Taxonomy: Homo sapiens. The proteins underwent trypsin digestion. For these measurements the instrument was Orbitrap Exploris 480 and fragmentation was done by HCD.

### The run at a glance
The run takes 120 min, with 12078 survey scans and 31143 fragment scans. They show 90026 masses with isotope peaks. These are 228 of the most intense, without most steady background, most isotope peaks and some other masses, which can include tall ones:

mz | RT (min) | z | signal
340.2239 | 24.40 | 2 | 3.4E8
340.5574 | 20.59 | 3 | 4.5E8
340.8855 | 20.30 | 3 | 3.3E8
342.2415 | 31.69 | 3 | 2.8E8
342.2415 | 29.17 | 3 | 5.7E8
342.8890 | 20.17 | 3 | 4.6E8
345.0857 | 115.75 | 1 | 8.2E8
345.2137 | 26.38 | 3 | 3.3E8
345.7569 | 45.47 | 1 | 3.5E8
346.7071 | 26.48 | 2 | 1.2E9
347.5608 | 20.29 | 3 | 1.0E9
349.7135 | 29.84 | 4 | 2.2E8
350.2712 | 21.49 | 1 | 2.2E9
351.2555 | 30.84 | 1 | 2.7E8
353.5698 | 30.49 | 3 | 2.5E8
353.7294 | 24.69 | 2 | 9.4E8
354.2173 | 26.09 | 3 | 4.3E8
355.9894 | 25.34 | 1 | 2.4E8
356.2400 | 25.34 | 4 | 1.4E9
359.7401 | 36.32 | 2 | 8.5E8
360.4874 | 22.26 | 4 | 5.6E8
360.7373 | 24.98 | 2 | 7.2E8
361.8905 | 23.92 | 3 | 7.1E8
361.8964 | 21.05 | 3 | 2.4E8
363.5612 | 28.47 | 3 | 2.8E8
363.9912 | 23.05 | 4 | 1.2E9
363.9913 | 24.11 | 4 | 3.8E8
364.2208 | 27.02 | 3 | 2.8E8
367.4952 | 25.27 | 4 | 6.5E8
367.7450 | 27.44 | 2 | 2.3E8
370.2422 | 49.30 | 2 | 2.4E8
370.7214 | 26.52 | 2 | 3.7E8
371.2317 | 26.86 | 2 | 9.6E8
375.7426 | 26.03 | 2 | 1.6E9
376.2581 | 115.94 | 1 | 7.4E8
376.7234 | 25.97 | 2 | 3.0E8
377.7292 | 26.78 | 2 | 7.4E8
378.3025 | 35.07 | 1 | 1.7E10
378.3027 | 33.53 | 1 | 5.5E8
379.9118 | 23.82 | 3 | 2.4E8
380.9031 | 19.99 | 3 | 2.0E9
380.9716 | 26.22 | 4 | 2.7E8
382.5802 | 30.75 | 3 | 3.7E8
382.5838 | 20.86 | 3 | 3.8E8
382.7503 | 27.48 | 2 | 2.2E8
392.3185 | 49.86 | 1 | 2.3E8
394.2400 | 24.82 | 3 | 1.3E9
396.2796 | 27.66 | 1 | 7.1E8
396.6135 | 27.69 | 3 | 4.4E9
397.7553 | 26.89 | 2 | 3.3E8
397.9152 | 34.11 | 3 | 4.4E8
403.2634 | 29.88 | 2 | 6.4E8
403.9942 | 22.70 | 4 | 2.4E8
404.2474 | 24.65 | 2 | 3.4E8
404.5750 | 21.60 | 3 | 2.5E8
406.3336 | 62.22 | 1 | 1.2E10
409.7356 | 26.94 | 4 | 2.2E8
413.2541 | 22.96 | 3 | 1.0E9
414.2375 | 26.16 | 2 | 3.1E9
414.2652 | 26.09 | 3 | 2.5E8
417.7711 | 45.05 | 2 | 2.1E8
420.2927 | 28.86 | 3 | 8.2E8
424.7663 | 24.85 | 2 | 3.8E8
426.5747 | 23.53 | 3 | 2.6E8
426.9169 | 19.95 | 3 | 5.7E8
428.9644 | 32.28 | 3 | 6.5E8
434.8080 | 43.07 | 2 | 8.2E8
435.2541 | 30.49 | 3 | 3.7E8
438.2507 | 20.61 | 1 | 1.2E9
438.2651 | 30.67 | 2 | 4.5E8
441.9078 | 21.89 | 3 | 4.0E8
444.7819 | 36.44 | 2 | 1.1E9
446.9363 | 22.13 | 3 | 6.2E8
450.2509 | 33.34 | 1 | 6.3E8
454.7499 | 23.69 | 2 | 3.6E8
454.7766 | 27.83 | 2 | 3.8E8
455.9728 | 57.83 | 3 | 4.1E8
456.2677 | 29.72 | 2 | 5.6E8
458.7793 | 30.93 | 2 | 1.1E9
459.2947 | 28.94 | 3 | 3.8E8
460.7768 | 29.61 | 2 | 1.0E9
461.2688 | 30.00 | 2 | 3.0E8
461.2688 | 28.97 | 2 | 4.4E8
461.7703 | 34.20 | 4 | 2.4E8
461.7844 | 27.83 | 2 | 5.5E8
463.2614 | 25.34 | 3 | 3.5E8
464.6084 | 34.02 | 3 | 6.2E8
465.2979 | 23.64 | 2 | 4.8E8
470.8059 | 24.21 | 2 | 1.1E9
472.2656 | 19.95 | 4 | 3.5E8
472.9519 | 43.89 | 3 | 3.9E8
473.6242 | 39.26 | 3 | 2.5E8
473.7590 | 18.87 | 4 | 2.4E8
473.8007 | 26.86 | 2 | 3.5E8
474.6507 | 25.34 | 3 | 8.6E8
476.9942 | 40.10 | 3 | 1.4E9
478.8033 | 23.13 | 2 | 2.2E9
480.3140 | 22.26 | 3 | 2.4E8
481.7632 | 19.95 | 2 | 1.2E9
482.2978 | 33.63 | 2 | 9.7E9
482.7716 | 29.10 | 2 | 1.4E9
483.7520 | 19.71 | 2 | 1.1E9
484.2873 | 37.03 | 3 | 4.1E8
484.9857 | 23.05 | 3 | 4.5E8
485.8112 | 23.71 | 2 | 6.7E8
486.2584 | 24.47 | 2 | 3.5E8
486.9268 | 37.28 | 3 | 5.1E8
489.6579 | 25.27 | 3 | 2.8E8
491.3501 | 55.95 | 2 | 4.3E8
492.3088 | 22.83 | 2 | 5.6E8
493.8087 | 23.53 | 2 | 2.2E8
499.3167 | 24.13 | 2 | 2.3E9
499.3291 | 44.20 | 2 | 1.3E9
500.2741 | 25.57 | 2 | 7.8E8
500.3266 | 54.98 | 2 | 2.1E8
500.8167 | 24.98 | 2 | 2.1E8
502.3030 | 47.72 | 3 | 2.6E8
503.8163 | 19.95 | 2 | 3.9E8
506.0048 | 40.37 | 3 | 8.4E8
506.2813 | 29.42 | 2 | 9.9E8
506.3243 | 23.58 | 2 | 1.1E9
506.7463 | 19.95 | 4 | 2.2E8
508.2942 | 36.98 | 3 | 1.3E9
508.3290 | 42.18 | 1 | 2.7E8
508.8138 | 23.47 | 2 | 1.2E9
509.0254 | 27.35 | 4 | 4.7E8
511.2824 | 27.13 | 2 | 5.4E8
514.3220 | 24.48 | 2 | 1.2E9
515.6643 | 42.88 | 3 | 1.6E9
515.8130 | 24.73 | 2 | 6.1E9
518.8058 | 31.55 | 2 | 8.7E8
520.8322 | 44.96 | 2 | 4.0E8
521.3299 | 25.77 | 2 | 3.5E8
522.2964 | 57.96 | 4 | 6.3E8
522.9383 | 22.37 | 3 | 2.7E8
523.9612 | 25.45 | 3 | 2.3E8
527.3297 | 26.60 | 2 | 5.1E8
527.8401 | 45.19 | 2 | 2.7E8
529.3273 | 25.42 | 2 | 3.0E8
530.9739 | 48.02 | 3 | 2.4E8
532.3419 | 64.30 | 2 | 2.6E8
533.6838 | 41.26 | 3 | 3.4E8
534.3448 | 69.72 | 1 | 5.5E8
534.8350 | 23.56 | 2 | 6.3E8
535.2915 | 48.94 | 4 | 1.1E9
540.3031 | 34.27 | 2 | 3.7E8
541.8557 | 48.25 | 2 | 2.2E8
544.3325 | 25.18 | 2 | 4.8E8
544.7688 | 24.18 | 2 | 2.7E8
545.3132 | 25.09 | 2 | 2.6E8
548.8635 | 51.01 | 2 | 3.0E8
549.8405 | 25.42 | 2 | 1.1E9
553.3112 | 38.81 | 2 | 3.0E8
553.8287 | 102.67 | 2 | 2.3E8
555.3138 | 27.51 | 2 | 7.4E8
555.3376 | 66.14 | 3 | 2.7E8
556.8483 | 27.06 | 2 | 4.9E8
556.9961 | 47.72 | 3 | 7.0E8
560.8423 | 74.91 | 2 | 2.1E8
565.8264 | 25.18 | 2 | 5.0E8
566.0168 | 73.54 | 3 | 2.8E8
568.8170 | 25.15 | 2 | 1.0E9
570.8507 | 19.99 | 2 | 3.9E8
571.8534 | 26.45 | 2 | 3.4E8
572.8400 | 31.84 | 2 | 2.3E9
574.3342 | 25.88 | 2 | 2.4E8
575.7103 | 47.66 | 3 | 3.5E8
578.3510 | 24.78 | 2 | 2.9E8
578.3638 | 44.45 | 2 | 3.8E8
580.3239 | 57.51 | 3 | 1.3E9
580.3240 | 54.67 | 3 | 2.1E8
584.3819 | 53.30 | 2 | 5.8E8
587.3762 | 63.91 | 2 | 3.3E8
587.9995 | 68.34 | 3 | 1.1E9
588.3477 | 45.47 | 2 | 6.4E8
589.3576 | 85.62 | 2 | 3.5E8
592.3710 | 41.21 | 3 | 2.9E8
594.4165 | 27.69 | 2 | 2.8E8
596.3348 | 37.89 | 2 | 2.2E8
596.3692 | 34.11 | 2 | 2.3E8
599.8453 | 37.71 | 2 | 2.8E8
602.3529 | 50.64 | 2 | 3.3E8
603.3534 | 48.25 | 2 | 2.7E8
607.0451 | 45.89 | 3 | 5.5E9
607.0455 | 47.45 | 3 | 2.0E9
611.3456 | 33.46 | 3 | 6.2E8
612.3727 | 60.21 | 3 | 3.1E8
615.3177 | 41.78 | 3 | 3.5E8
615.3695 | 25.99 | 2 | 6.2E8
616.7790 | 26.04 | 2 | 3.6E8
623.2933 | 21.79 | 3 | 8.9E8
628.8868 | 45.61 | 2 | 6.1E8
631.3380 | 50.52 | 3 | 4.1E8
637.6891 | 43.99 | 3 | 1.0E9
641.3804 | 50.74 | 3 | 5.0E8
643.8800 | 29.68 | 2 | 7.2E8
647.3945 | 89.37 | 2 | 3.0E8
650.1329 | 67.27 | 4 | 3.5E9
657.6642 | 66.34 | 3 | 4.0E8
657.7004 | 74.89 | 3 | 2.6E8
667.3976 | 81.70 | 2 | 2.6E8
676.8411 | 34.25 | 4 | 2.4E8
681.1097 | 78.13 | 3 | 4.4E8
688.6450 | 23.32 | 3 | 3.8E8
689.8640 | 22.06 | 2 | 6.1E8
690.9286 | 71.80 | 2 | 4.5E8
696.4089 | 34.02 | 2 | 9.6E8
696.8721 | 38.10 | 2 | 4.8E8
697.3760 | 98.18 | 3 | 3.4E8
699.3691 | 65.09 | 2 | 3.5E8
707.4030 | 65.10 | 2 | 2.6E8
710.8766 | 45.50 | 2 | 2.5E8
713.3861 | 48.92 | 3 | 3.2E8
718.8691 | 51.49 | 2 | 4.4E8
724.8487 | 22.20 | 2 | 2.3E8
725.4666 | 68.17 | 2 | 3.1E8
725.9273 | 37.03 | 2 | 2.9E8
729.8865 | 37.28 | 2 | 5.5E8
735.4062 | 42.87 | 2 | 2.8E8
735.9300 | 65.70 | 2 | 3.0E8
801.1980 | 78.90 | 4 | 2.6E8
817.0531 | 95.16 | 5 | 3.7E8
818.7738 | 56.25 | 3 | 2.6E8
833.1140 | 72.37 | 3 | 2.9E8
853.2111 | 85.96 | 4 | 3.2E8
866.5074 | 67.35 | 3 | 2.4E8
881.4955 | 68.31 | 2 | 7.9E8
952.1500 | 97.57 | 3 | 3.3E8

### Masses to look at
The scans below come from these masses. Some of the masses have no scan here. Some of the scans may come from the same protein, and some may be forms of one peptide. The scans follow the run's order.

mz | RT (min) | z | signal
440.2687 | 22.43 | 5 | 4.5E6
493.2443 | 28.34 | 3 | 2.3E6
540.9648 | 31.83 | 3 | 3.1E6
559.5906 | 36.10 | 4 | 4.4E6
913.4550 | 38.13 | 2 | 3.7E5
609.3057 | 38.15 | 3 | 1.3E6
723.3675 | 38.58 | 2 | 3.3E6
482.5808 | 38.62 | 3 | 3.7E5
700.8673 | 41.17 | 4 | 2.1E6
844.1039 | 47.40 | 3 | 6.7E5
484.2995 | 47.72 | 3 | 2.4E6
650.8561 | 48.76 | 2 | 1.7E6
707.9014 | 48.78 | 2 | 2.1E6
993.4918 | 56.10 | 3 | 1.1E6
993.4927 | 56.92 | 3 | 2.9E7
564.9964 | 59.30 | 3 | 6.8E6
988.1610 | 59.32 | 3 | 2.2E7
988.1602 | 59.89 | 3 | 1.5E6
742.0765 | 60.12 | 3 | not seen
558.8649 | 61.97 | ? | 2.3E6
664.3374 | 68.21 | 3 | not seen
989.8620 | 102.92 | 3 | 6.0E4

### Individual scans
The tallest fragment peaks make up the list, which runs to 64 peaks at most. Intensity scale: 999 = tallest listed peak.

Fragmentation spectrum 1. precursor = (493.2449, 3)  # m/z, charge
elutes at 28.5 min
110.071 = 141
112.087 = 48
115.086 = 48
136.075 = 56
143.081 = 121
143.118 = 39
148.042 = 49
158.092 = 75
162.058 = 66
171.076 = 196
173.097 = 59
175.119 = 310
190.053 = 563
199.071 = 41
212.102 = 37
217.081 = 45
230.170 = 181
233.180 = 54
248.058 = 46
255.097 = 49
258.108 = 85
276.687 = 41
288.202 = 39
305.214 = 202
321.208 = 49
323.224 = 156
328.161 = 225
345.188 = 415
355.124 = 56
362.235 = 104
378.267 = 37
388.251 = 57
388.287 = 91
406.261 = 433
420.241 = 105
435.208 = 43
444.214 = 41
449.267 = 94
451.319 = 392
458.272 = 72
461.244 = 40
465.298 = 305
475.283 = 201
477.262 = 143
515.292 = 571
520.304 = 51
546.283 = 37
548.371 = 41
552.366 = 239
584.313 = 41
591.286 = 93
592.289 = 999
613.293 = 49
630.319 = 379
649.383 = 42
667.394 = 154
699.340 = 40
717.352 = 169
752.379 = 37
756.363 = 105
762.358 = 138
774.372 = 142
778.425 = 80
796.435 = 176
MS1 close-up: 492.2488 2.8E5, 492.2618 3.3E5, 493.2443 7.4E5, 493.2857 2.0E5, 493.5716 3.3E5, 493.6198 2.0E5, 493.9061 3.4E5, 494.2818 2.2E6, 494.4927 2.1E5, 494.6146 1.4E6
Shortlist:
- [TMTpro]-DGNP[Oxidation]GSDGLP[Oxidation]GR, leaning, 75%
Protein: Collagen alpha-1(III) chain (COL3A1, P02461), if the peptide is right
Peaks accounted for: 112.087 imm R-NH3, 158.092 y1-NH3, 173.097 y3(2+), 175.119 y1, 258.108 int. P[Oxidation]GS, 305.214 tag ion, 328.161 y3-NH3, 345.188 y3, 420.241 b1, 435.208 y9-H2O(2+), 444.214 y9(2+), 449.267 a2, 458.272 y4, 477.262 b2, 515.292 y5, 613.293 y6-NH3, 630.319 y6, 699.340 y7-H2O, 717.352 y7, 756.363 y8-H2O, 774.372 y8

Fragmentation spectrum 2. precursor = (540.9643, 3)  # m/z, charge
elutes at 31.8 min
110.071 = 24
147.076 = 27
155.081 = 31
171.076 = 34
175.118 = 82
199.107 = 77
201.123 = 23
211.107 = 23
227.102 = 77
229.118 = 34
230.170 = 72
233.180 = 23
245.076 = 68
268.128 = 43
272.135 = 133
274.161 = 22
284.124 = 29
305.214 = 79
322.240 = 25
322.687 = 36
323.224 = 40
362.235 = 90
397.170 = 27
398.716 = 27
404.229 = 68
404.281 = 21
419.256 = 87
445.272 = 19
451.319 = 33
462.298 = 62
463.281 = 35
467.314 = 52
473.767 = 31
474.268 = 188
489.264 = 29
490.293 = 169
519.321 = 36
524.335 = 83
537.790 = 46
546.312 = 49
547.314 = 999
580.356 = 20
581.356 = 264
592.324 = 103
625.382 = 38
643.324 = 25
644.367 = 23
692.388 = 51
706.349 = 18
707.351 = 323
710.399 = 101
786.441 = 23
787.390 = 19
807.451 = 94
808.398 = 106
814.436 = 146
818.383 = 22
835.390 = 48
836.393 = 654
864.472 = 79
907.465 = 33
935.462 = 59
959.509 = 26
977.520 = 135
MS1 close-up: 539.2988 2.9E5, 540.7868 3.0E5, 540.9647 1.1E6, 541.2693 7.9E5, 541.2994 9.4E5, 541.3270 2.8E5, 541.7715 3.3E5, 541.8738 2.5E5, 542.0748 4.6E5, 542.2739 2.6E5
Shortlist: no peptide assigned

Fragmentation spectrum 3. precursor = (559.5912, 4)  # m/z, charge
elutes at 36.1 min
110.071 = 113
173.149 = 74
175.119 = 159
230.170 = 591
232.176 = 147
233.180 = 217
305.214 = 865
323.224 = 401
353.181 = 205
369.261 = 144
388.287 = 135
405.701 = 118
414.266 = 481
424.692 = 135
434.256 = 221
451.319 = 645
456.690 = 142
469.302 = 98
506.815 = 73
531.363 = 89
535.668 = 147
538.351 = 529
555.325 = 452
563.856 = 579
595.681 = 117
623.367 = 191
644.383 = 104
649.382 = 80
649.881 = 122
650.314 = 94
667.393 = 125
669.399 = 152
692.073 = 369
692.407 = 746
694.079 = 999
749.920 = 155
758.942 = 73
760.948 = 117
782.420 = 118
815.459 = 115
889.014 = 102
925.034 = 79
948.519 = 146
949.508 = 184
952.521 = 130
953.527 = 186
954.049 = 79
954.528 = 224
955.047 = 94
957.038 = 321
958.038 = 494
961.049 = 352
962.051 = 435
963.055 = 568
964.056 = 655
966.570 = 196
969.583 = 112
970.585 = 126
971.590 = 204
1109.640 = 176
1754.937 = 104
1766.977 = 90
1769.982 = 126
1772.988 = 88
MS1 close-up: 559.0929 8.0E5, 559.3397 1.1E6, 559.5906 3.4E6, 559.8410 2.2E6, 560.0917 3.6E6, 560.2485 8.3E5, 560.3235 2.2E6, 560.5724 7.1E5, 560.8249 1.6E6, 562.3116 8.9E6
Shortlist:
- [TMTpro]-K[TMTpro]AEGDAK[TMTpro]GDK[TMTpro], confident, 98%
Protein: Non-histone chromosomal protein HMG-17 (HMGN2, P05204)
Peaks accounted for: 305.214 tag ion, 369.261 b1(2+), 451.319 y1, 469.302 b3(2+), 555.325 b5(2+), 563.856 y5(2+), 595.681 b9(3+), 623.367 y3, 649.881 y7(2+), 749.920 y9(2+), 1109.640 b5

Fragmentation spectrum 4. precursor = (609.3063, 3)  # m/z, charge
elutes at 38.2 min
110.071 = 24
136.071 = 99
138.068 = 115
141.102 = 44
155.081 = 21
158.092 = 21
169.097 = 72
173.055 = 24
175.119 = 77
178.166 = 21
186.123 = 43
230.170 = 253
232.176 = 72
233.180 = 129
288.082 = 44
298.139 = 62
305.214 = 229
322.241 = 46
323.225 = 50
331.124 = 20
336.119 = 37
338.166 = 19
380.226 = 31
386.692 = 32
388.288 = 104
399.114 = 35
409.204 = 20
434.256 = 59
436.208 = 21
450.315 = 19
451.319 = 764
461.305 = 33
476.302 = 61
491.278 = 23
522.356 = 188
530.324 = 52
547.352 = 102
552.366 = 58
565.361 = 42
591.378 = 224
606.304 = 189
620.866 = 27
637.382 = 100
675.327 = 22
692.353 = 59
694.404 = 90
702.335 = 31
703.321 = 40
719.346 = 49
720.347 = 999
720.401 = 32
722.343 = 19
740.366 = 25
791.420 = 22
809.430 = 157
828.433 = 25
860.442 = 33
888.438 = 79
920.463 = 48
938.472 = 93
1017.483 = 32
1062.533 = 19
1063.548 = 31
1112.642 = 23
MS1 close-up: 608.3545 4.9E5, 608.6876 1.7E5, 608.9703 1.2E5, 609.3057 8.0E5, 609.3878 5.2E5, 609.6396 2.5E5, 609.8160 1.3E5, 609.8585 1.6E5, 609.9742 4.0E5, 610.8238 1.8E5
Shortlist:
- [TMTpro]-EGN[Deamidated]NPAEN[Deamidated]GDAK[TMTpro], confident, 98%
Protein: Non-histone chromosomal protein HMG-17 (HMGN2, P05204)
Peaks accounted for: 141.102 int. PA-CO, 169.097 int. PA, 173.055 int. GN[Deamidated], 288.082 int. N[Deamidated]GD, 298.139 int. PAE, 305.214 tag ion, 434.256 b1, 451.319 y1, 491.278 b2, 522.356 y2, 606.304 b3, 637.382 y3, 692.353 a4, 694.404 y4, 702.335 b4-H2O, 703.321 b4-NH3, 720.347 b4, 791.420 y5-H2O, 809.430 y5, 860.442 a6, 888.438 b6, 920.463 y6-H2O, 938.472 y6, 1017.483 b7

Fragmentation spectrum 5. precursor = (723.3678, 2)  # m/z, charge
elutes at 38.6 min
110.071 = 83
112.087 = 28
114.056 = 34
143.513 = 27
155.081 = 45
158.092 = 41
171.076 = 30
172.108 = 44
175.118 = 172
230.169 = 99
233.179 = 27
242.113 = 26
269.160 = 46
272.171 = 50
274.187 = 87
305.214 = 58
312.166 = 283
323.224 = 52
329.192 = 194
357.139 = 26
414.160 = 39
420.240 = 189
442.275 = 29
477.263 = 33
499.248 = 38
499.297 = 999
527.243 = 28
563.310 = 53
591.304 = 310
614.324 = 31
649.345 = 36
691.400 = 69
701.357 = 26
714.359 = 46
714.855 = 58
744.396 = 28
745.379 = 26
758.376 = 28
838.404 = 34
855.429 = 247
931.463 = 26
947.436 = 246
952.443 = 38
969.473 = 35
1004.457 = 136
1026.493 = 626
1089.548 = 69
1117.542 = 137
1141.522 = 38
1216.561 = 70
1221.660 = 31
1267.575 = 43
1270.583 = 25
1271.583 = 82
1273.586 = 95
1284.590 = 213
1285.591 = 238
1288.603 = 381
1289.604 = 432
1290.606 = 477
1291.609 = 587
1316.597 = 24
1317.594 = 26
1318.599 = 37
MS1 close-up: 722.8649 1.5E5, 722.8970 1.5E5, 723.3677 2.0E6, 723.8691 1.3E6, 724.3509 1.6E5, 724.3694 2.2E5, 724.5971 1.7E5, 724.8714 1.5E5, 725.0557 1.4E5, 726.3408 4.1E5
Shortlist:
- [TMTpro]-DGNPGSDGLPGR, confident, 99%
Protein: Collagen alpha-1(III) chain (COL3A1, P02461)
Peaks accounted for: 112.087 imm R-NH3, 155.081 int. PG, 158.092 y1-NH3, 175.118 y1, 242.113 int. PGS, 305.214 tag ion, 312.166 y3-NH3, 329.192 y3, 357.139 int. PGSD, 414.160 int. PGSDG, 420.240 b1, 442.275 y4, 477.263 b2, 499.297 y5, 527.243 int. PGSDGL, 563.310 a3, 591.304 b3, 614.324 y6, 701.357 y7, 714.359 prec-H2O(2+), 714.855 prec-NH3(2+), 745.379 b5, 758.376 y8, 838.404 y9-NH3, 855.429 y9, 947.436 b7, 952.443 y10-NH3, 969.473 y10, 1004.457 b8, 1026.493 y11, 1089.548 a9, 1117.542 b9

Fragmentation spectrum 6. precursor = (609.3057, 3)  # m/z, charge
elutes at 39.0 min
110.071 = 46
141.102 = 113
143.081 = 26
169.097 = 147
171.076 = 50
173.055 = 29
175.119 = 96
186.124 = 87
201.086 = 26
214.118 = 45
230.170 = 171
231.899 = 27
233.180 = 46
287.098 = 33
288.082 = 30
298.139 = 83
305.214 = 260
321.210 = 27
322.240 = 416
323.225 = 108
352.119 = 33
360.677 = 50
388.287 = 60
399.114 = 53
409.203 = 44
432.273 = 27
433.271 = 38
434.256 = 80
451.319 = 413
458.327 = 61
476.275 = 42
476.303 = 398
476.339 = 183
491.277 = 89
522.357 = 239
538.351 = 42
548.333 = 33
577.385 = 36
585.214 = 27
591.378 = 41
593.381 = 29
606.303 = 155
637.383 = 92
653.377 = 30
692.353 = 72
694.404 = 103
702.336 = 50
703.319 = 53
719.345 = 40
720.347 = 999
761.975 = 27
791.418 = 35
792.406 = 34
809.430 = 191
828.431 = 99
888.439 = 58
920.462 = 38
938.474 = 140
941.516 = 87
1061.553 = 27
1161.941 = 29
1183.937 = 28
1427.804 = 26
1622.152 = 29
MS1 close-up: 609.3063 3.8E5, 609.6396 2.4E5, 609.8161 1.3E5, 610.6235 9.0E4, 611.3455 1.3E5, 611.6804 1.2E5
The same precursor as scan 4. Shared peaks include that scan's b4, b6, y1, y2, y3, y4, y5 and y6.
Shortlist:
- [TMTpro]-EGN[Deamidated]NPAEN[Deamidated]GDAK[TMTpro], confident, 98%
Protein: Non-histone chromosomal protein HMG-17 (HMGN2, P05204)
Peaks accounted for: 141.102 int. PA-CO, 169.097 int. PA, 173.055 int. GN[Deamidated], 201.086 int. AE, 287.098 int. GN[Deamidated]N, 288.082 int. N[Deamidated]GD, 298.139 int. PAE, 305.214 tag ion, 434.256 b1, 451.319 y1, 491.277 b2, 522.357 y2, 585.214 int. PAEN[Deamidated]GD, 606.303 b3, 637.383 y3, 692.353 a4, 694.404 y4, 702.336 b4-H2O, 703.319 b4-NH3, 720.347 b4, 791.418 y5-H2O, 792.406 y5-NH3, 809.430 y5, 888.439 b6, 920.462 y6-H2O, 938.474 y6

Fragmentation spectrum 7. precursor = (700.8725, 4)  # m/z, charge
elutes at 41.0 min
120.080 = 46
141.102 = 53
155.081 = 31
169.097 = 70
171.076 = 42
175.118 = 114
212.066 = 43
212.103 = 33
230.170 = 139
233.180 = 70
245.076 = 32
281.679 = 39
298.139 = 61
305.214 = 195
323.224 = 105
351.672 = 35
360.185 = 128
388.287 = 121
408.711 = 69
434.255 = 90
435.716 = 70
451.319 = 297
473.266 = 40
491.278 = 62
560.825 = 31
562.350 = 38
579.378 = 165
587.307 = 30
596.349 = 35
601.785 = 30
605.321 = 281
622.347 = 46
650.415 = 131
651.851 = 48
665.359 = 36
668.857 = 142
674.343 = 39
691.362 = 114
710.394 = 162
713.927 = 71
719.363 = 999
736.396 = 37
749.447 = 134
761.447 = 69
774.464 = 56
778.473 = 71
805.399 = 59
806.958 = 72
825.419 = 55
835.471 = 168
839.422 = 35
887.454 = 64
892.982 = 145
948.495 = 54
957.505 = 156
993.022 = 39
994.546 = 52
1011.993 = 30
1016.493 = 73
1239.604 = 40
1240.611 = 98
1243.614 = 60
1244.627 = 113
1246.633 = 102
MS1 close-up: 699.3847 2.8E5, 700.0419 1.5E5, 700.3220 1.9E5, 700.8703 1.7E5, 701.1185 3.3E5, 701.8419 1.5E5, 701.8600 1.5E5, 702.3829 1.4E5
Against scan 4, the neutral mass is about 974.56 Da heavier. Recurring here: that scan's b1, b2 and y1.
Shortlist:
- [TMTpro]-EGNNPAEN[Deamidated]GDAK[TMTpro]TDQAQK[TMTpro], leaning, 65%
- [TMTpro]-EGNNPAENGDAK[TMTpro]TDQAQK[TMTpro] at M+1, doubtful, 25%
Protein: Non-histone chromosomal protein HMG-17 (HMGN2, P05204)
Fragments explained for the leading candidate: 141.102 int. PA-CO, 169.097 int. PA, 212.103 int. NP, 245.076 int. EN[Deamidated], 281.679 y2-NH3(2+), 298.139 int. PAE, 305.214 tag ion, 434.255 b1, 451.319 y1, 473.266 b2-H2O, 491.278 b2, 562.350 y2-NH3, 579.378 y2, 587.307 b3-H2O, 605.321 b3, 650.415 y3, 713.927 y7(2+), 719.363 b4, 749.447 y8(2+), 761.447 y4-NH3, 778.473 y4, 806.958 y9(2+), 835.471 y10(2+), 887.454 b6, 892.982 y11(2+), 948.495 y12-H2O(2+), 957.505 y12(2+), 993.022 y13(2+), 994.546 y6, 1011.993 b14(2+), 1016.493 b7

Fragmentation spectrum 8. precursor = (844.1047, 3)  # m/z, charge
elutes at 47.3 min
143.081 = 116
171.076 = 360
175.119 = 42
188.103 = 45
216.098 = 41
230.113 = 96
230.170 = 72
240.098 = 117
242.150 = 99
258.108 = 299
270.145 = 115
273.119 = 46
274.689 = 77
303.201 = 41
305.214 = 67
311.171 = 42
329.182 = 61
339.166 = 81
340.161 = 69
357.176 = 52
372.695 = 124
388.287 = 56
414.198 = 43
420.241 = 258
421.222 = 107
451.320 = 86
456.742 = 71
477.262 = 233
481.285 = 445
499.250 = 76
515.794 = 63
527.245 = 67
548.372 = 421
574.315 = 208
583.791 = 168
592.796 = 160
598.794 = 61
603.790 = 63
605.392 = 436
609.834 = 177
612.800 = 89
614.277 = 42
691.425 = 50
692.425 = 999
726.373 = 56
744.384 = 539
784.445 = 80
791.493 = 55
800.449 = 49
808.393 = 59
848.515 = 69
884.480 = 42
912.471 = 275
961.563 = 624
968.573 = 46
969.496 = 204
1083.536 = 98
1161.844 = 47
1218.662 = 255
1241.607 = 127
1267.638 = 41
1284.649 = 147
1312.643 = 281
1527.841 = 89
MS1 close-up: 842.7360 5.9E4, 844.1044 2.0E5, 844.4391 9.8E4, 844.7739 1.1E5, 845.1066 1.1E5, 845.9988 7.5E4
Shortlist:
- [TMTpro]-DGPP[Oxidation]GPAGNTGAP[Oxidation]GSP[Oxidation]GVSGPK[TMTpro], leaning, 75%
Protein: Collagen alpha-1(III) chain (COL3A1, P02461), if the peptide is right
Peaks accounted for: 143.081 int. P[Oxidation]G-CO, 171.076 int. P[Oxidation]G, 188.103 int. NT-CO, 216.098 int. NT, 230.113 int. TGA, 240.098 int. P[Oxidation]GS-H2O, 258.108 int. P[Oxidation]GS, 270.145 int. P[Oxidation]GV, 273.119 int. GNT, 274.689 y2(2+), 303.201 y3(2+), 305.214 tag ion, 339.166 int. P[Oxidation]GPA, 340.161 int. PAGN, 357.176 int. SP[Oxidation]GV, 414.198 int. P[Oxidation]GVSG, 420.241 b1, 451.320 y1, 477.262 b2, 481.285 y7(2+), 515.794 y8-H2O(2+), 527.245 int. P[Oxidation]GSP[Oxidation]GV, 548.372 y2, 574.315 b3, 605.392 y3, 609.834 y10(2+), 692.425 y4, 726.373 b5-H2O, 744.384 b5, 791.493 y5, 848.515 y6, 884.480 a7, 912.471 b7, 961.563 y7, 969.496 b8, 1083.536 b9, 1218.662 y10, 1241.607 b11, 1284.649 a12, 1312.643 b12

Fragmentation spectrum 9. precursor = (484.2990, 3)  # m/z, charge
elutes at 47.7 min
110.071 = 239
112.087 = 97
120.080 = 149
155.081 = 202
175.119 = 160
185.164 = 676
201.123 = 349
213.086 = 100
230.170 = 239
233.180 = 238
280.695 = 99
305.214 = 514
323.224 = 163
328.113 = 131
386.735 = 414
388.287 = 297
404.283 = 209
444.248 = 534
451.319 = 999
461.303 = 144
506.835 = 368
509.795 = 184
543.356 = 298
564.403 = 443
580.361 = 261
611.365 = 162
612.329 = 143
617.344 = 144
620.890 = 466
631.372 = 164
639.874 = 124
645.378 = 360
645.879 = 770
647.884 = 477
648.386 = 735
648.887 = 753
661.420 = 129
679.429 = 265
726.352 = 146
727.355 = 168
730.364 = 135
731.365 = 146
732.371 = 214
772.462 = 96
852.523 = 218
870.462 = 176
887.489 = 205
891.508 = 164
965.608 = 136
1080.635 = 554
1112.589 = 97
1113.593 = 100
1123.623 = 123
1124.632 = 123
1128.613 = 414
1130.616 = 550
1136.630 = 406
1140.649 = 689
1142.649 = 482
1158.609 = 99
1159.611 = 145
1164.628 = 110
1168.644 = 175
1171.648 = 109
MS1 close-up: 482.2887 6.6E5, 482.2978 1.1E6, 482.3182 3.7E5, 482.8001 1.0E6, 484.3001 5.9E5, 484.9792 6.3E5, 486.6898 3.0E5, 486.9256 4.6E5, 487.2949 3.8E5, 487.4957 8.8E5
Shortlist:
- [TMTpro]-VRPDDLK[TMTpro], confident, 99%
Protein: Putative neutrophil cytosol factor 1B (NCF1B, A6NI72) (or a close relative)
Peaks accounted for: 112.087 imm R-NH3, 280.695 b2(2+), 305.214 tag ion, 328.113 int. PDD, 386.735 b4(2+), 404.283 b1, 444.248 b5(2+), 451.319 y1, 543.356 b2-NH3, 564.403 y2, 661.420 y3-H2O, 679.429 y3, 772.462 b4, 870.462 b5-NH3, 887.489 b5, 891.508 y5

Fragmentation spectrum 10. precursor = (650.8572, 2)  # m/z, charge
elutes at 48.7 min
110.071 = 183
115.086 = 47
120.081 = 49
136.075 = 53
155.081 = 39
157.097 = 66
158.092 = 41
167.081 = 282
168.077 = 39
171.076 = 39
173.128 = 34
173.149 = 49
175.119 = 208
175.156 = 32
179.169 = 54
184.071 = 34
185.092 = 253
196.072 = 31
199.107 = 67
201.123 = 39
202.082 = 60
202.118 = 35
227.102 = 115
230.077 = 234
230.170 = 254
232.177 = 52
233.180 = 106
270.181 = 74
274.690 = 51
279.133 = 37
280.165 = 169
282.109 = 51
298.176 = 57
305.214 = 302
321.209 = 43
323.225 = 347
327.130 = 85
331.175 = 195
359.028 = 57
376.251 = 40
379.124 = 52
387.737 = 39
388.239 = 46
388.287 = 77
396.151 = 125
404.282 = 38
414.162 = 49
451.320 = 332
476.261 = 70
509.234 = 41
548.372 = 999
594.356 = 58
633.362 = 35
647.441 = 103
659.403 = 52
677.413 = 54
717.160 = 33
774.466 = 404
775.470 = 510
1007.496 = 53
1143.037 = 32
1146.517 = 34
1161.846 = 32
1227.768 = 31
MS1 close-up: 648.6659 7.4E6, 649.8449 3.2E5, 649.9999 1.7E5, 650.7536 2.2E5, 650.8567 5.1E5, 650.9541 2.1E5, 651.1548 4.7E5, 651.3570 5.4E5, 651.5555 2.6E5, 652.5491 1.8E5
Shortlist:
- NDPSLPEPK[TMTpro], confident, 99%
Protein: Asparagine--tRNA ligase, cytoplasmic (NARS1, O43776)
Peaks accounted for: 202.082 a2, 230.077 b2, 280.165 int. PSL-H2O, 298.176 int. PSL, 305.214 tag ion, 327.130 b3, 387.737 y4(2+), 396.151 b4-H2O, 414.162 b4, 451.320 y1, 509.234 b5-H2O, 548.372 y2, 659.403 y3-H2O, 677.413 y3, 774.466 y4

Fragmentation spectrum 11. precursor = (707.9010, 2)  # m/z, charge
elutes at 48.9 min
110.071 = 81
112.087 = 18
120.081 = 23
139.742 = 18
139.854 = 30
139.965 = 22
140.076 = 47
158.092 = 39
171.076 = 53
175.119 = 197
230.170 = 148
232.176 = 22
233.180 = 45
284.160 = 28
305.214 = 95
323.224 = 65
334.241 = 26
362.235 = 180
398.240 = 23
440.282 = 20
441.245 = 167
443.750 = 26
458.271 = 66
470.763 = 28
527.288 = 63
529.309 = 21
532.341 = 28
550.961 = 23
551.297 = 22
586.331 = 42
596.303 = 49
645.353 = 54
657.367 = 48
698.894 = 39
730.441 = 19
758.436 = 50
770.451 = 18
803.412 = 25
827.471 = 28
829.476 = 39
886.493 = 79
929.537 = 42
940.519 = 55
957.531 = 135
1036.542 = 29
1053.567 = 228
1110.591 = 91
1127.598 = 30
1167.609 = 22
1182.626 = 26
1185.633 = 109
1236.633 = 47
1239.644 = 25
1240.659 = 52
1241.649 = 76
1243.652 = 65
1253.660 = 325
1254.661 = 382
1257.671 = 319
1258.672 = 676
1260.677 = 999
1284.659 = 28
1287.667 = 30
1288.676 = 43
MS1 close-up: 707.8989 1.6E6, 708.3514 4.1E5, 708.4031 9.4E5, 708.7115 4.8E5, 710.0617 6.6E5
Shortlist:
- [TMTpro]-GP[Oxidation]P[Oxidation]GLAGAP[Oxidation]GLR, leaning, 75%
Protein: Collagen alpha-1(III) chain (COL3A1, P02461), if the peptide is right
Peaks accounted for: 112.087 imm R-NH3, 158.092 y1-NH3, 175.119 y1, 284.160 int. P[Oxidation]GL, 305.214 tag ion, 334.241 a1, 362.235 b1, 441.245 y4-NH3, 458.271 y4, 470.763 y10(2+), 527.288 y11(2+), 529.309 y5, 586.331 y6, 645.353 b4, 657.367 y7, 698.894 prec-H2O(2+), 730.441 a5, 758.436 b5, 770.451 y8, 827.471 y9, 829.476 b6, 886.493 b7, 929.537 a8, 940.519 y10, 957.531 b8, 1036.542 y11-NH3, 1053.567 y11, 1127.598 b10

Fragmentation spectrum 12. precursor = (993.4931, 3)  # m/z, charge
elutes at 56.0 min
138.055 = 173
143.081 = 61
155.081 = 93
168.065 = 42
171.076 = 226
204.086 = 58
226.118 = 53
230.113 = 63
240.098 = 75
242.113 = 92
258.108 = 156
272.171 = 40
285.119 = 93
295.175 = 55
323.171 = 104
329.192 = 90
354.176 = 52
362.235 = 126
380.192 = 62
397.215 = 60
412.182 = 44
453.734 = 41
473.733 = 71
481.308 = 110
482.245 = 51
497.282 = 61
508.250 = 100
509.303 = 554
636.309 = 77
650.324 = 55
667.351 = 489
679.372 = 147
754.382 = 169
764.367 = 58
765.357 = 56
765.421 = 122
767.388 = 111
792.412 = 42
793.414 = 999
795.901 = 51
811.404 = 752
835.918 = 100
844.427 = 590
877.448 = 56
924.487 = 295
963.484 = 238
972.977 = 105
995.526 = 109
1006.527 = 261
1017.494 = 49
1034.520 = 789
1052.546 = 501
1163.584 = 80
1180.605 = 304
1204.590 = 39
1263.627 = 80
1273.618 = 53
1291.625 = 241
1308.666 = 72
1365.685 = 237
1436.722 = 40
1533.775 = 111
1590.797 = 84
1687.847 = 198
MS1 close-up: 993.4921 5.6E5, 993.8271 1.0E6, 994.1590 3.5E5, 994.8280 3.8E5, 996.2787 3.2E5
Shortlist:
- [TMTpro]-GFP[Oxidation]GNP[Oxidation]GAP[Oxidation]GSPGPAGQQGAIGSP[Oxidation]GPAGPR, leaning, 75%
Protein: Collagen alpha-1(III) chain (COL3A1, P02461), if the peptide is right
Peaks accounted for: 143.081 int. P[Oxidation]G-CO, 155.081 int. PG, 171.076 int. P[Oxidation]G, 226.118 int. GPA, 240.098 int. P[Oxidation]GS-H2O, 242.113 int. P[Oxidation]GA, 258.108 int. P[Oxidation]GS, 272.171 y2, 285.119 int. P[Oxidation]GN, 323.171 int. PGPA, 329.192 y3, 354.176 int. PAGQ, 362.235 b1, 380.192 int. PGPAG, 412.182 int. P[Oxidation]GAP[Oxidation]G, 481.308 a2, 497.282 y5, 508.250 int. PGPAGQ, 509.303 b2, 650.324 y7-NH3, 667.351 y7, 679.372 b4, 754.382 y8, 765.421 a5, 767.388 y17(2+), 793.414 b5, 795.901 y18(2+), 811.404 y9, 835.918 y19-NH3(2+), 844.427 y19(2+), 924.487 y10, 963.484 b7, 972.977 y22(2+), 995.526 y11, 1006.527 a8, 1017.494 b8-NH3, 1034.520 b8, 1052.546 y12, 1163.584 y13-NH3, 1180.605 y13, 1204.590 b10, 1263.627 a11, 1273.618 b11-H2O, 1291.625 b11, 1308.666 y14, 1365.685 y15, 1436.722 y16, 1533.775 y17, 1590.797 y18, 1687.847 y19

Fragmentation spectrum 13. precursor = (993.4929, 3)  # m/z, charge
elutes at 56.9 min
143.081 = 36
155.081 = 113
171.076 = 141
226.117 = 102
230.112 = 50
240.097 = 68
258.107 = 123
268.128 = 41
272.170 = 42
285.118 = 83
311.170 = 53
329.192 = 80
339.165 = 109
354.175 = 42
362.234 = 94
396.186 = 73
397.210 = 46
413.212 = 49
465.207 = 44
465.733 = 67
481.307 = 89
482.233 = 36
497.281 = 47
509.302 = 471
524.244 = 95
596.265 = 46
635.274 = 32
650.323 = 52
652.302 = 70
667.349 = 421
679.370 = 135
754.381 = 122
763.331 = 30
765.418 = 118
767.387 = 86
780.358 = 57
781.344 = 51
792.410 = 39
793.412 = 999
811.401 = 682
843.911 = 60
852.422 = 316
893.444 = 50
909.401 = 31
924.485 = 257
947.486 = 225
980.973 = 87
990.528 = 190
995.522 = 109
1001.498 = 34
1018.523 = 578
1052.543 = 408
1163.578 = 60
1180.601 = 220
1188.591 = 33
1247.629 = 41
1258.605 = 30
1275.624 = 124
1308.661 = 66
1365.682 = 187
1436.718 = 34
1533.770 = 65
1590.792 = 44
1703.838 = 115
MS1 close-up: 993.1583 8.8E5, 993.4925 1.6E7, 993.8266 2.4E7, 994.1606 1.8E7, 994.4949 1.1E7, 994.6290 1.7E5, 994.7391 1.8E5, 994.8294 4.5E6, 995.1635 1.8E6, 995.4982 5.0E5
Shortlist:
- [TMTpro]-GFP[Oxidation]GNPGAP[Oxidation]GSP[Oxidation]GPAGQQGAIGSP[Oxidation]GPAGPR, leaning, 75%
Protein: Collagen alpha-1(III) chain (COL3A1, P02461), if the peptide is right
Peaks accounted for: 143.081 int. P[Oxidation]G-CO, 155.081 int. PG, 171.076 int. P[Oxidation]G, 226.117 int. PGA, 240.097 int. P[Oxidation]GS-H2O, 258.107 int. P[Oxidation]GS, 268.128 int. P[Oxidation]GP, 272.170 y2, 285.118 int. P[Oxidation]GN, 329.192 y3, 339.165 int. PGAP[Oxidation], 354.175 int. PAGQ, 362.234 b1, 396.186 int. PGAP[Oxidation]G, 481.307 a2, 482.233 int. PAGQQ, 497.281 y5, 509.302 b2, 524.244 int. P[Oxidation]GPAGQ, 650.323 y7-NH3, 667.349 y7, 679.370 b4, 754.381 y8, 765.418 a5, 767.387 y17(2+), 793.412 b5, 811.401 y9, 843.911 y19-NH3(2+), 852.422 y19(2+), 924.485 y10, 947.486 b7, 980.973 y22(2+), 990.528 a8, 995.522 y11, 1001.498 b8-NH3, 1018.523 b8, 1052.543 y12, 1163.578 y13-NH3, 1180.601 y13, 1188.591 b10, 1247.629 a11, 1258.605 b11-NH3, 1275.624 b11, 1308.661 y14, 1365.682 y15, 1436.718 y16, 1533.770 y17, 1590.792 y18, 1703.838 y19

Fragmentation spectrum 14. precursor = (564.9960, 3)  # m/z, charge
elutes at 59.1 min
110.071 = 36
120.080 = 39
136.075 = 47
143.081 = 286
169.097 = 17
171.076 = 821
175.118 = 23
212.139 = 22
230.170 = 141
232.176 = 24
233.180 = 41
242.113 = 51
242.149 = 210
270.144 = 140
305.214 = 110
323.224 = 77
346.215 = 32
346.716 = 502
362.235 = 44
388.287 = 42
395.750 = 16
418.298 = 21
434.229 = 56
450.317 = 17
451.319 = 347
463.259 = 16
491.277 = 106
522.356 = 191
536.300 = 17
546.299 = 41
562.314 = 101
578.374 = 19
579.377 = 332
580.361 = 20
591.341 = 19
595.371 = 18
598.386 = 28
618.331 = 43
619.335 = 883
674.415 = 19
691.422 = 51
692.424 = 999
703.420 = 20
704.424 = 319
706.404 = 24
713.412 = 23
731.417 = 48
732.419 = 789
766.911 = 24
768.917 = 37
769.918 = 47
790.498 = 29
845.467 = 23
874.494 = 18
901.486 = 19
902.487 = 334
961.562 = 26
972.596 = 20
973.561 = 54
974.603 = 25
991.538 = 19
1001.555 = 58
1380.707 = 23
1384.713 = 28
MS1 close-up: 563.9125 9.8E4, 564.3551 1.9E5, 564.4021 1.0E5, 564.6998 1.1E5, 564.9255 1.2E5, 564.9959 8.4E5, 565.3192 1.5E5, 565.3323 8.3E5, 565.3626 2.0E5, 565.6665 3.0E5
Shortlist:
- [TMTpro]-GEAGIP[Oxidation]GVP[Oxidation]GAK[TMTpro], leaning, 75%
Protein: Collagen alpha-1(III) chain (COL3A1, P02461), if the peptide is right
Peaks accounted for: 143.081 int. P[Oxidation]G-CO, 171.076 int. P[Oxidation]G, 242.113 int. P[Oxidation]GA, 242.149 int. AGI, 270.144 int. P[Oxidation]GV, 305.214 tag ion, 346.716 y4(2+), 362.235 b1, 451.319 y1, 491.277 b2, 522.356 y2, 562.314 b3, 579.377 y3, 591.341 a4, 619.335 b4, 674.415 y4-H2O, 692.424 y4, 704.424 a5, 732.419 b5, 845.467 b6, 874.494 a7, 902.487 b7, 961.562 y7, 973.561 a8, 1001.555 b8

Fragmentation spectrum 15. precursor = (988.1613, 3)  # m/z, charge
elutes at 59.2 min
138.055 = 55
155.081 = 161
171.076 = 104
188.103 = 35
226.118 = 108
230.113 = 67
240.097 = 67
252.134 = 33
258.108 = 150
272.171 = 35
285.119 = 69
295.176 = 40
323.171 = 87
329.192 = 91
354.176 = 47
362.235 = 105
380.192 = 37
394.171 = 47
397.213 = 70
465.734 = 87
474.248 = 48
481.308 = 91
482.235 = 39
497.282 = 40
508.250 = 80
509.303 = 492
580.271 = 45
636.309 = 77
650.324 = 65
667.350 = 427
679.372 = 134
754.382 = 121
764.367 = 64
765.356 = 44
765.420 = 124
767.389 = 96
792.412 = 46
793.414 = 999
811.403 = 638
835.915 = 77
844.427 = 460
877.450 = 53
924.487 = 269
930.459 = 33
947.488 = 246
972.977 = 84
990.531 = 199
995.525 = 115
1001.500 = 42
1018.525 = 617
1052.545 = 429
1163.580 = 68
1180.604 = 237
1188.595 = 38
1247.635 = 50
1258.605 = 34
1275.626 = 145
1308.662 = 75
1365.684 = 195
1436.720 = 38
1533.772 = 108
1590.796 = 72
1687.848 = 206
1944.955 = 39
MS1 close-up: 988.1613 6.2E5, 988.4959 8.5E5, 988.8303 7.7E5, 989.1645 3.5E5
Shortlist:
- [TMTpro]-GFP[Oxidation]GNPGAP[Oxidation]GSPGPAGQQGAIGSP[Oxidation]GPAGPR, leaning, 75%
Protein: Collagen alpha-1(III) chain (COL3A1, P02461), if the peptide is right
Peaks accounted for: 155.081 int. PG, 171.076 int. P[Oxidation]G, 226.118 int. PGA, 240.097 int. P[Oxidation]GS-H2O, 252.134 int. PGP, 258.108 int. P[Oxidation]GS, 272.171 y2, 285.119 int. P[Oxidation]GN, 323.171 int. PGPA, 329.192 y3, 354.176 int. PAGQ, 362.235 b1, 380.192 int. PGPAG, 481.308 a2, 482.235 int. PAGQQ, 497.282 y5, 508.250 int. PGPAGQ, 509.303 b2, 650.324 y7-NH3, 667.350 y7, 679.372 b4, 754.382 y8, 765.420 a5, 767.389 y17(2+), 793.414 b5, 811.403 y9, 835.915 y19-NH3(2+), 844.427 y19(2+), 924.487 y10, 930.459 b7-NH3, 947.488 b7, 972.977 y22(2+), 990.531 a8, 995.525 y11, 1001.500 b8-NH3, 1018.525 b8, 1052.545 y12, 1163.580 y13-NH3, 1180.604 y13, 1188.595 b10, 1247.635 a11, 1258.605 b11-NH3, 1275.626 b11, 1308.662 y14, 1365.684 y15, 1436.720 y16, 1533.772 y17, 1590.796 y18, 1687.848 y19, 1944.955 y22

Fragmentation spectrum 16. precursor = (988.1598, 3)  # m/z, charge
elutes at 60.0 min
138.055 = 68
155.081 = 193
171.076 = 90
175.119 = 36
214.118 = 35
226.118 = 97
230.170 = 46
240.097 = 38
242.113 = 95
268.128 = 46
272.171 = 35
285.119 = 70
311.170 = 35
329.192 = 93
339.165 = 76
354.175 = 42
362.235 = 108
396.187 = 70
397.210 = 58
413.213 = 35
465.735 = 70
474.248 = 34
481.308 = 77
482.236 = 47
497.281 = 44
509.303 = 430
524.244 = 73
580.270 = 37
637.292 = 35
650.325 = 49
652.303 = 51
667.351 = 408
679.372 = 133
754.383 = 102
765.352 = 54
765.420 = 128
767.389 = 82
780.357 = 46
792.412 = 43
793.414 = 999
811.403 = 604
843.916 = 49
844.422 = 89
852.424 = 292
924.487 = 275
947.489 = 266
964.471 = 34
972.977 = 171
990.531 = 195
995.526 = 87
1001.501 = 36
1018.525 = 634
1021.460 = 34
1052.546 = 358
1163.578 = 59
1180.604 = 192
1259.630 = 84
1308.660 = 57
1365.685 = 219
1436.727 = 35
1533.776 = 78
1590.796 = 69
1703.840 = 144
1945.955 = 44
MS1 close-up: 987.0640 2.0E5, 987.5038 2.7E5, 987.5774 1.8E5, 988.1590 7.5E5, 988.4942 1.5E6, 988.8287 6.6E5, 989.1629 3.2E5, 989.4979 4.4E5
Shortlist:
- [TMTpro]-GFP[Oxidation]GNPGAPGSP[Oxidation]GPAGQQGAIGSP[Oxidation]GPAGPR, leaning, 75%
Protein: Collagen alpha-1(III) chain (COL3A1, P02461), if the peptide is right
Peaks accounted for: 155.081 int. PG, 171.076 int. P[Oxidation]G, 175.119 y1, 226.118 int. PGA, 242.113 int. PGS, 268.128 int. P[Oxidation]GP, 272.171 y2, 285.119 int. P[Oxidation]GN, 329.192 y3, 339.165 int. P[Oxidation]GPA, 354.175 int. PAGQ, 362.235 b1, 396.187 int. P[Oxidation]GPAG, 481.308 a2, 482.236 int. PAGQQ, 497.281 y5, 509.303 b2, 524.244 int. P[Oxidation]GPAGQ, 650.325 y7-NH3, 667.351 y7, 679.372 b4, 754.383 y8, 765.420 a5, 767.389 y17(2+), 793.414 b5, 811.403 y9, 843.916 y19-NH3(2+), 844.422 y19-NH3(2+) 13C, 852.424 y19(2+), 924.487 y10, 947.489 b7, 964.471 y22-NH3(2+), 972.977 y22(2+), 990.531 a8, 995.526 y11, 1001.501 b8-NH3, 1018.525 b8, 1052.546 y12, 1163.578 y13-NH3, 1180.604 y13, 1259.630 b11, 1308.660 y14, 1365.685 y15, 1436.727 y16, 1533.776 y17, 1590.796 y18, 1703.840 y19

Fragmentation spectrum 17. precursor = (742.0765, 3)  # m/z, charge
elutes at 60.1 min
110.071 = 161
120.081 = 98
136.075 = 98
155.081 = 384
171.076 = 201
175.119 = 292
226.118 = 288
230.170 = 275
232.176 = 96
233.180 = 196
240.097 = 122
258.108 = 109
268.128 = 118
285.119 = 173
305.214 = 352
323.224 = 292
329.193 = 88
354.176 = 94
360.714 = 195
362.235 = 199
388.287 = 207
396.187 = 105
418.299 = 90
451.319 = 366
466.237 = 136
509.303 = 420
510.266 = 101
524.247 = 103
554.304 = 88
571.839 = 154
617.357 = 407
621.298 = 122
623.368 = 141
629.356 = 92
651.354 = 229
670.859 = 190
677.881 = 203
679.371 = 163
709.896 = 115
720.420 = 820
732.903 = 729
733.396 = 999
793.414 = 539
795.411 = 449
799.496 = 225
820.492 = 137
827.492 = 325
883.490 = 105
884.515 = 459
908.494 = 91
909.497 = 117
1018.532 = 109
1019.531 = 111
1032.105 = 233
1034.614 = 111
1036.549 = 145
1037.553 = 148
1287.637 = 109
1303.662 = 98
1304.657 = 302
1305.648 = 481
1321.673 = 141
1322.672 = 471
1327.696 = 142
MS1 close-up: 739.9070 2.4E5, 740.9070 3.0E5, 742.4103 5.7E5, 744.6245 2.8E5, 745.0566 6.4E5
Shortlist:
- [TMTpro]-GPTGPIGPP[Oxidation]GPAGQPGDK[TMTpro], doubtful, 30%
Protein: Collagen alpha-1(III) chain (COL3A1, P02461), if the peptide is right
Peaks accounted for: 226.118 int. GPA, 268.128 int. GPP[Oxidation], 305.214 tag ion, 354.176 int. PAGQ, 360.714 y4(2+), 362.235 b1, 396.187 int. P[Oxidation]GPAG, 451.319 y1, 524.247 int. P[Oxidation]GPAGQ, 617.357 b4, 623.368 y3, 670.859 y11(2+), 720.420 y4, 799.496 a6, 827.492 b6, 884.515 b7

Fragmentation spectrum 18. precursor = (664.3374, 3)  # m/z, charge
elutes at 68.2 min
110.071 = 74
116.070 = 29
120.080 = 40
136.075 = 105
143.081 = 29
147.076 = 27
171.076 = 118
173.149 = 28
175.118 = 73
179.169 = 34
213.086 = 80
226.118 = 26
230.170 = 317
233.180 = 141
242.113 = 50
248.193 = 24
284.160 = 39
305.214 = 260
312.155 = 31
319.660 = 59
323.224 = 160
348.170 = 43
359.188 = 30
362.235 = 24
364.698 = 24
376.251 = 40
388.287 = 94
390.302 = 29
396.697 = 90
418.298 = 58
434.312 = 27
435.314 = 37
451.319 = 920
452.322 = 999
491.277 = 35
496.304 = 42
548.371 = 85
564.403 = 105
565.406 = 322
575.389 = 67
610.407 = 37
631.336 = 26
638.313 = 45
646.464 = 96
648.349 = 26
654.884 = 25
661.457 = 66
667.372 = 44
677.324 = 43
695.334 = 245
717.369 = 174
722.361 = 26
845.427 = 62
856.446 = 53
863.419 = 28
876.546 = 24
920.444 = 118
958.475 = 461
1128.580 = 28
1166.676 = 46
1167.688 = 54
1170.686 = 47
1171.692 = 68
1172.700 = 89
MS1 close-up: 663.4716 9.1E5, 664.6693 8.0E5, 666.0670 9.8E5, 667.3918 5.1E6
Shortlist:
- [TMTpro]-GEM[Oxidation]GPAGIP[Oxidation]GAP[Oxidation]GLMGAR, tentative, 55%
- [TMTpro]-GEM[Oxidation]GPAGIP[Oxidation]GAPGLM[Oxidation]GAR, doubtful, 20%
Protein: Collagen alpha-1(III) chain (COL3A1, P02461), if the peptide is right
Fragments explained for the leading candidate: 175.118 y1, 226.118 int. GPA, 242.113 int. P[Oxidation]GA, 284.160 int. GIP[Oxidation], 305.214 tag ion, 359.188 y7(2+), 362.235 b1, 491.277 b2, 631.336 b4-CH4SO, 638.313 b3, 677.324 b4-H2O, 695.334 b4, 717.369 y7, 845.427 y9, 856.446 b7-CH4SO, 863.419 b6, 920.444 b7, 958.475 y10, 1128.580 y12

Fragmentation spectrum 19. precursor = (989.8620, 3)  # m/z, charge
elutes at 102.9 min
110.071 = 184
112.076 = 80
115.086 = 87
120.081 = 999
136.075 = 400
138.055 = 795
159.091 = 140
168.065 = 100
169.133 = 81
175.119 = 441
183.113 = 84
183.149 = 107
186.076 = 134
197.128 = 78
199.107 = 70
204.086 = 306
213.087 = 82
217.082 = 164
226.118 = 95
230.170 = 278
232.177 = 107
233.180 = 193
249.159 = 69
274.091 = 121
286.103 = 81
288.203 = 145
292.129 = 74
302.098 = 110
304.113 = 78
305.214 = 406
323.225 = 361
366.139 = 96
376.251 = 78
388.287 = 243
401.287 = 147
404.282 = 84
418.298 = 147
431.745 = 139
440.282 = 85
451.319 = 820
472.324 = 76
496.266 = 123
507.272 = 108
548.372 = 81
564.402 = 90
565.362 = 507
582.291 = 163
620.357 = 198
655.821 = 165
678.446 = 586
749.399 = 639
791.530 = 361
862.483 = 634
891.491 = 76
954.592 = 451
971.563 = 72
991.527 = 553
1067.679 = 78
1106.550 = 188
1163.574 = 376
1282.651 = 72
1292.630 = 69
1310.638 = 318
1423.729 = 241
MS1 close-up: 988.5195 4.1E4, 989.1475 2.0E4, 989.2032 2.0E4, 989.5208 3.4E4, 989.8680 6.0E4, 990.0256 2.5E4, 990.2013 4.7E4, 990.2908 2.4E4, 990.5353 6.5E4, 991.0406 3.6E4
Shortlist:
- [TMTpro]-SDIEIEN[Deamidated]GFISESSSIYILNK[TMTpro], confident, 99%
Protein: Complement factor H-related protein 3 (CFHR3, Q02985) (or a close relative)
Peaks accounted for: 120.081 imm F, 136.075 imm Y, 217.082 int. SE, 286.103 int. SES-H2O, 302.098 int. EN[Deamidated]G, 304.113 int. SES, 305.214 tag ion, 451.319 y1, 507.272 b2, 565.362 y2, 620.357 b3, 678.446 y3, 749.399 b4, 791.530 y4, 862.483 b5, 954.592 y5, 991.527 b6, 1067.679 y6, 1106.550 b7, 1163.574 b8, 1282.651 a9, 1292.630 b9-H2O, 1310.638 b9, 1423.729 b10

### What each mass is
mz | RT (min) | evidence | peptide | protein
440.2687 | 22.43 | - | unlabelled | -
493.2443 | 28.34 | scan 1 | [TMTpro]-DGNP[Oxidation]GSDGLP[Oxidation]GR (uncertain) | COL3A1, if the peptide is right
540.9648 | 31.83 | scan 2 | unlabelled | -
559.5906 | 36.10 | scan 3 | [TMTpro]-K[TMTpro]AEGDAK[TMTpro]GDK[TMTpro] | HMGN2
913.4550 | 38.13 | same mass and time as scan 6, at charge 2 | [TMTpro]-EGN[Deamidated]NPAEN[Deamidated]GDAK[TMTpro] | HMGN2
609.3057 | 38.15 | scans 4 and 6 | [TMTpro]-EGN[Deamidated]NPAEN[Deamidated]GDAK[TMTpro] | HMGN2
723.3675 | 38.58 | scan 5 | [TMTpro]-DGNPGSDGLPGR | COL3A1
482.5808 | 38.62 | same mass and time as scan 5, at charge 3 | [TMTpro]-DGNPGSDGLPGR | COL3A1
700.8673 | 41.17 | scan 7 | [TMTpro]-EGNNPAEN[Deamidated]GDAK[TMTpro]TDQAQK[TMTpro] (uncertain) | HMGN2
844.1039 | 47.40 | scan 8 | [TMTpro]-DGPP[Oxidation]GPAGNTGAP[Oxidation]GSP[Oxidation]GVSGPK[TMTpro] (uncertain) | COL3A1, if the peptide is right
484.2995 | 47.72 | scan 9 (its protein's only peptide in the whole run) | [TMTpro]-VRPDDLK[TMTpro] | NCF1B (or a close relative) (rests on one peptide)
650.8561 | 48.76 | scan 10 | NDPSLPEPK[TMTpro] | NARS1
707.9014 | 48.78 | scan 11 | [TMTpro]-GP[Oxidation]P[Oxidation]GLAGAP[Oxidation]GLR (uncertain) | COL3A1, if the peptide is right
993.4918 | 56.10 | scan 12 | [TMTpro]-GFP[Oxidation]GNP[Oxidation]GAP[Oxidation]GSPGPAGQQGAIGSP[Oxidation]GPAGPR (uncertain) | COL3A1, if the peptide is right
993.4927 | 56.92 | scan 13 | [TMTpro]-GFP[Oxidation]GNPGAP[Oxidation]GSP[Oxidation]GPAGQQGAIGSP[Oxidation]GPAGPR (uncertain) | COL3A1, if the peptide is right
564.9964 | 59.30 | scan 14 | [TMTpro]-GEAGIP[Oxidation]GVP[Oxidation]GAK[TMTpro] (uncertain) | COL3A1, if the peptide is right
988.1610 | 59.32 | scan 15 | [TMTpro]-GFP[Oxidation]GNPGAP[Oxidation]GSPGPAGQQGAIGSP[Oxidation]GPAGPR (uncertain) | COL3A1, if the peptide is right
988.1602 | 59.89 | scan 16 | [TMTpro]-GFP[Oxidation]GNPGAPGSP[Oxidation]GPAGQQGAIGSP[Oxidation]GPAGPR (uncertain) | COL3A1, if the peptide is right
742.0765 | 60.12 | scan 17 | [TMTpro]-GPTGPIGPP[Oxidation]GPAGQPGDK[TMTpro] (only a guess) | COL3A1, if the peptide is right
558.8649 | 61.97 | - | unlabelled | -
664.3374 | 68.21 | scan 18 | [TMTpro]-GEM[Oxidation]GPAGIP[Oxidation]GAP[Oxidation]GLMGAR (uncertain) | COL3A1, if the peptide is right
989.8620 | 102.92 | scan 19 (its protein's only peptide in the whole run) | [TMTpro]-SDIEIEN[Deamidated]GFISESSSIYILNK[TMTpro] | CFHR3 (or a close relative) (rests on one peptide)

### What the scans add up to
- Scans 3, 4, 6 and 7: 3 peptides of Non-histone chromosomal protein HMG-17 (HMGN2, P05204). These scans cover residues 5-14 and 65-82 of its 90 residues.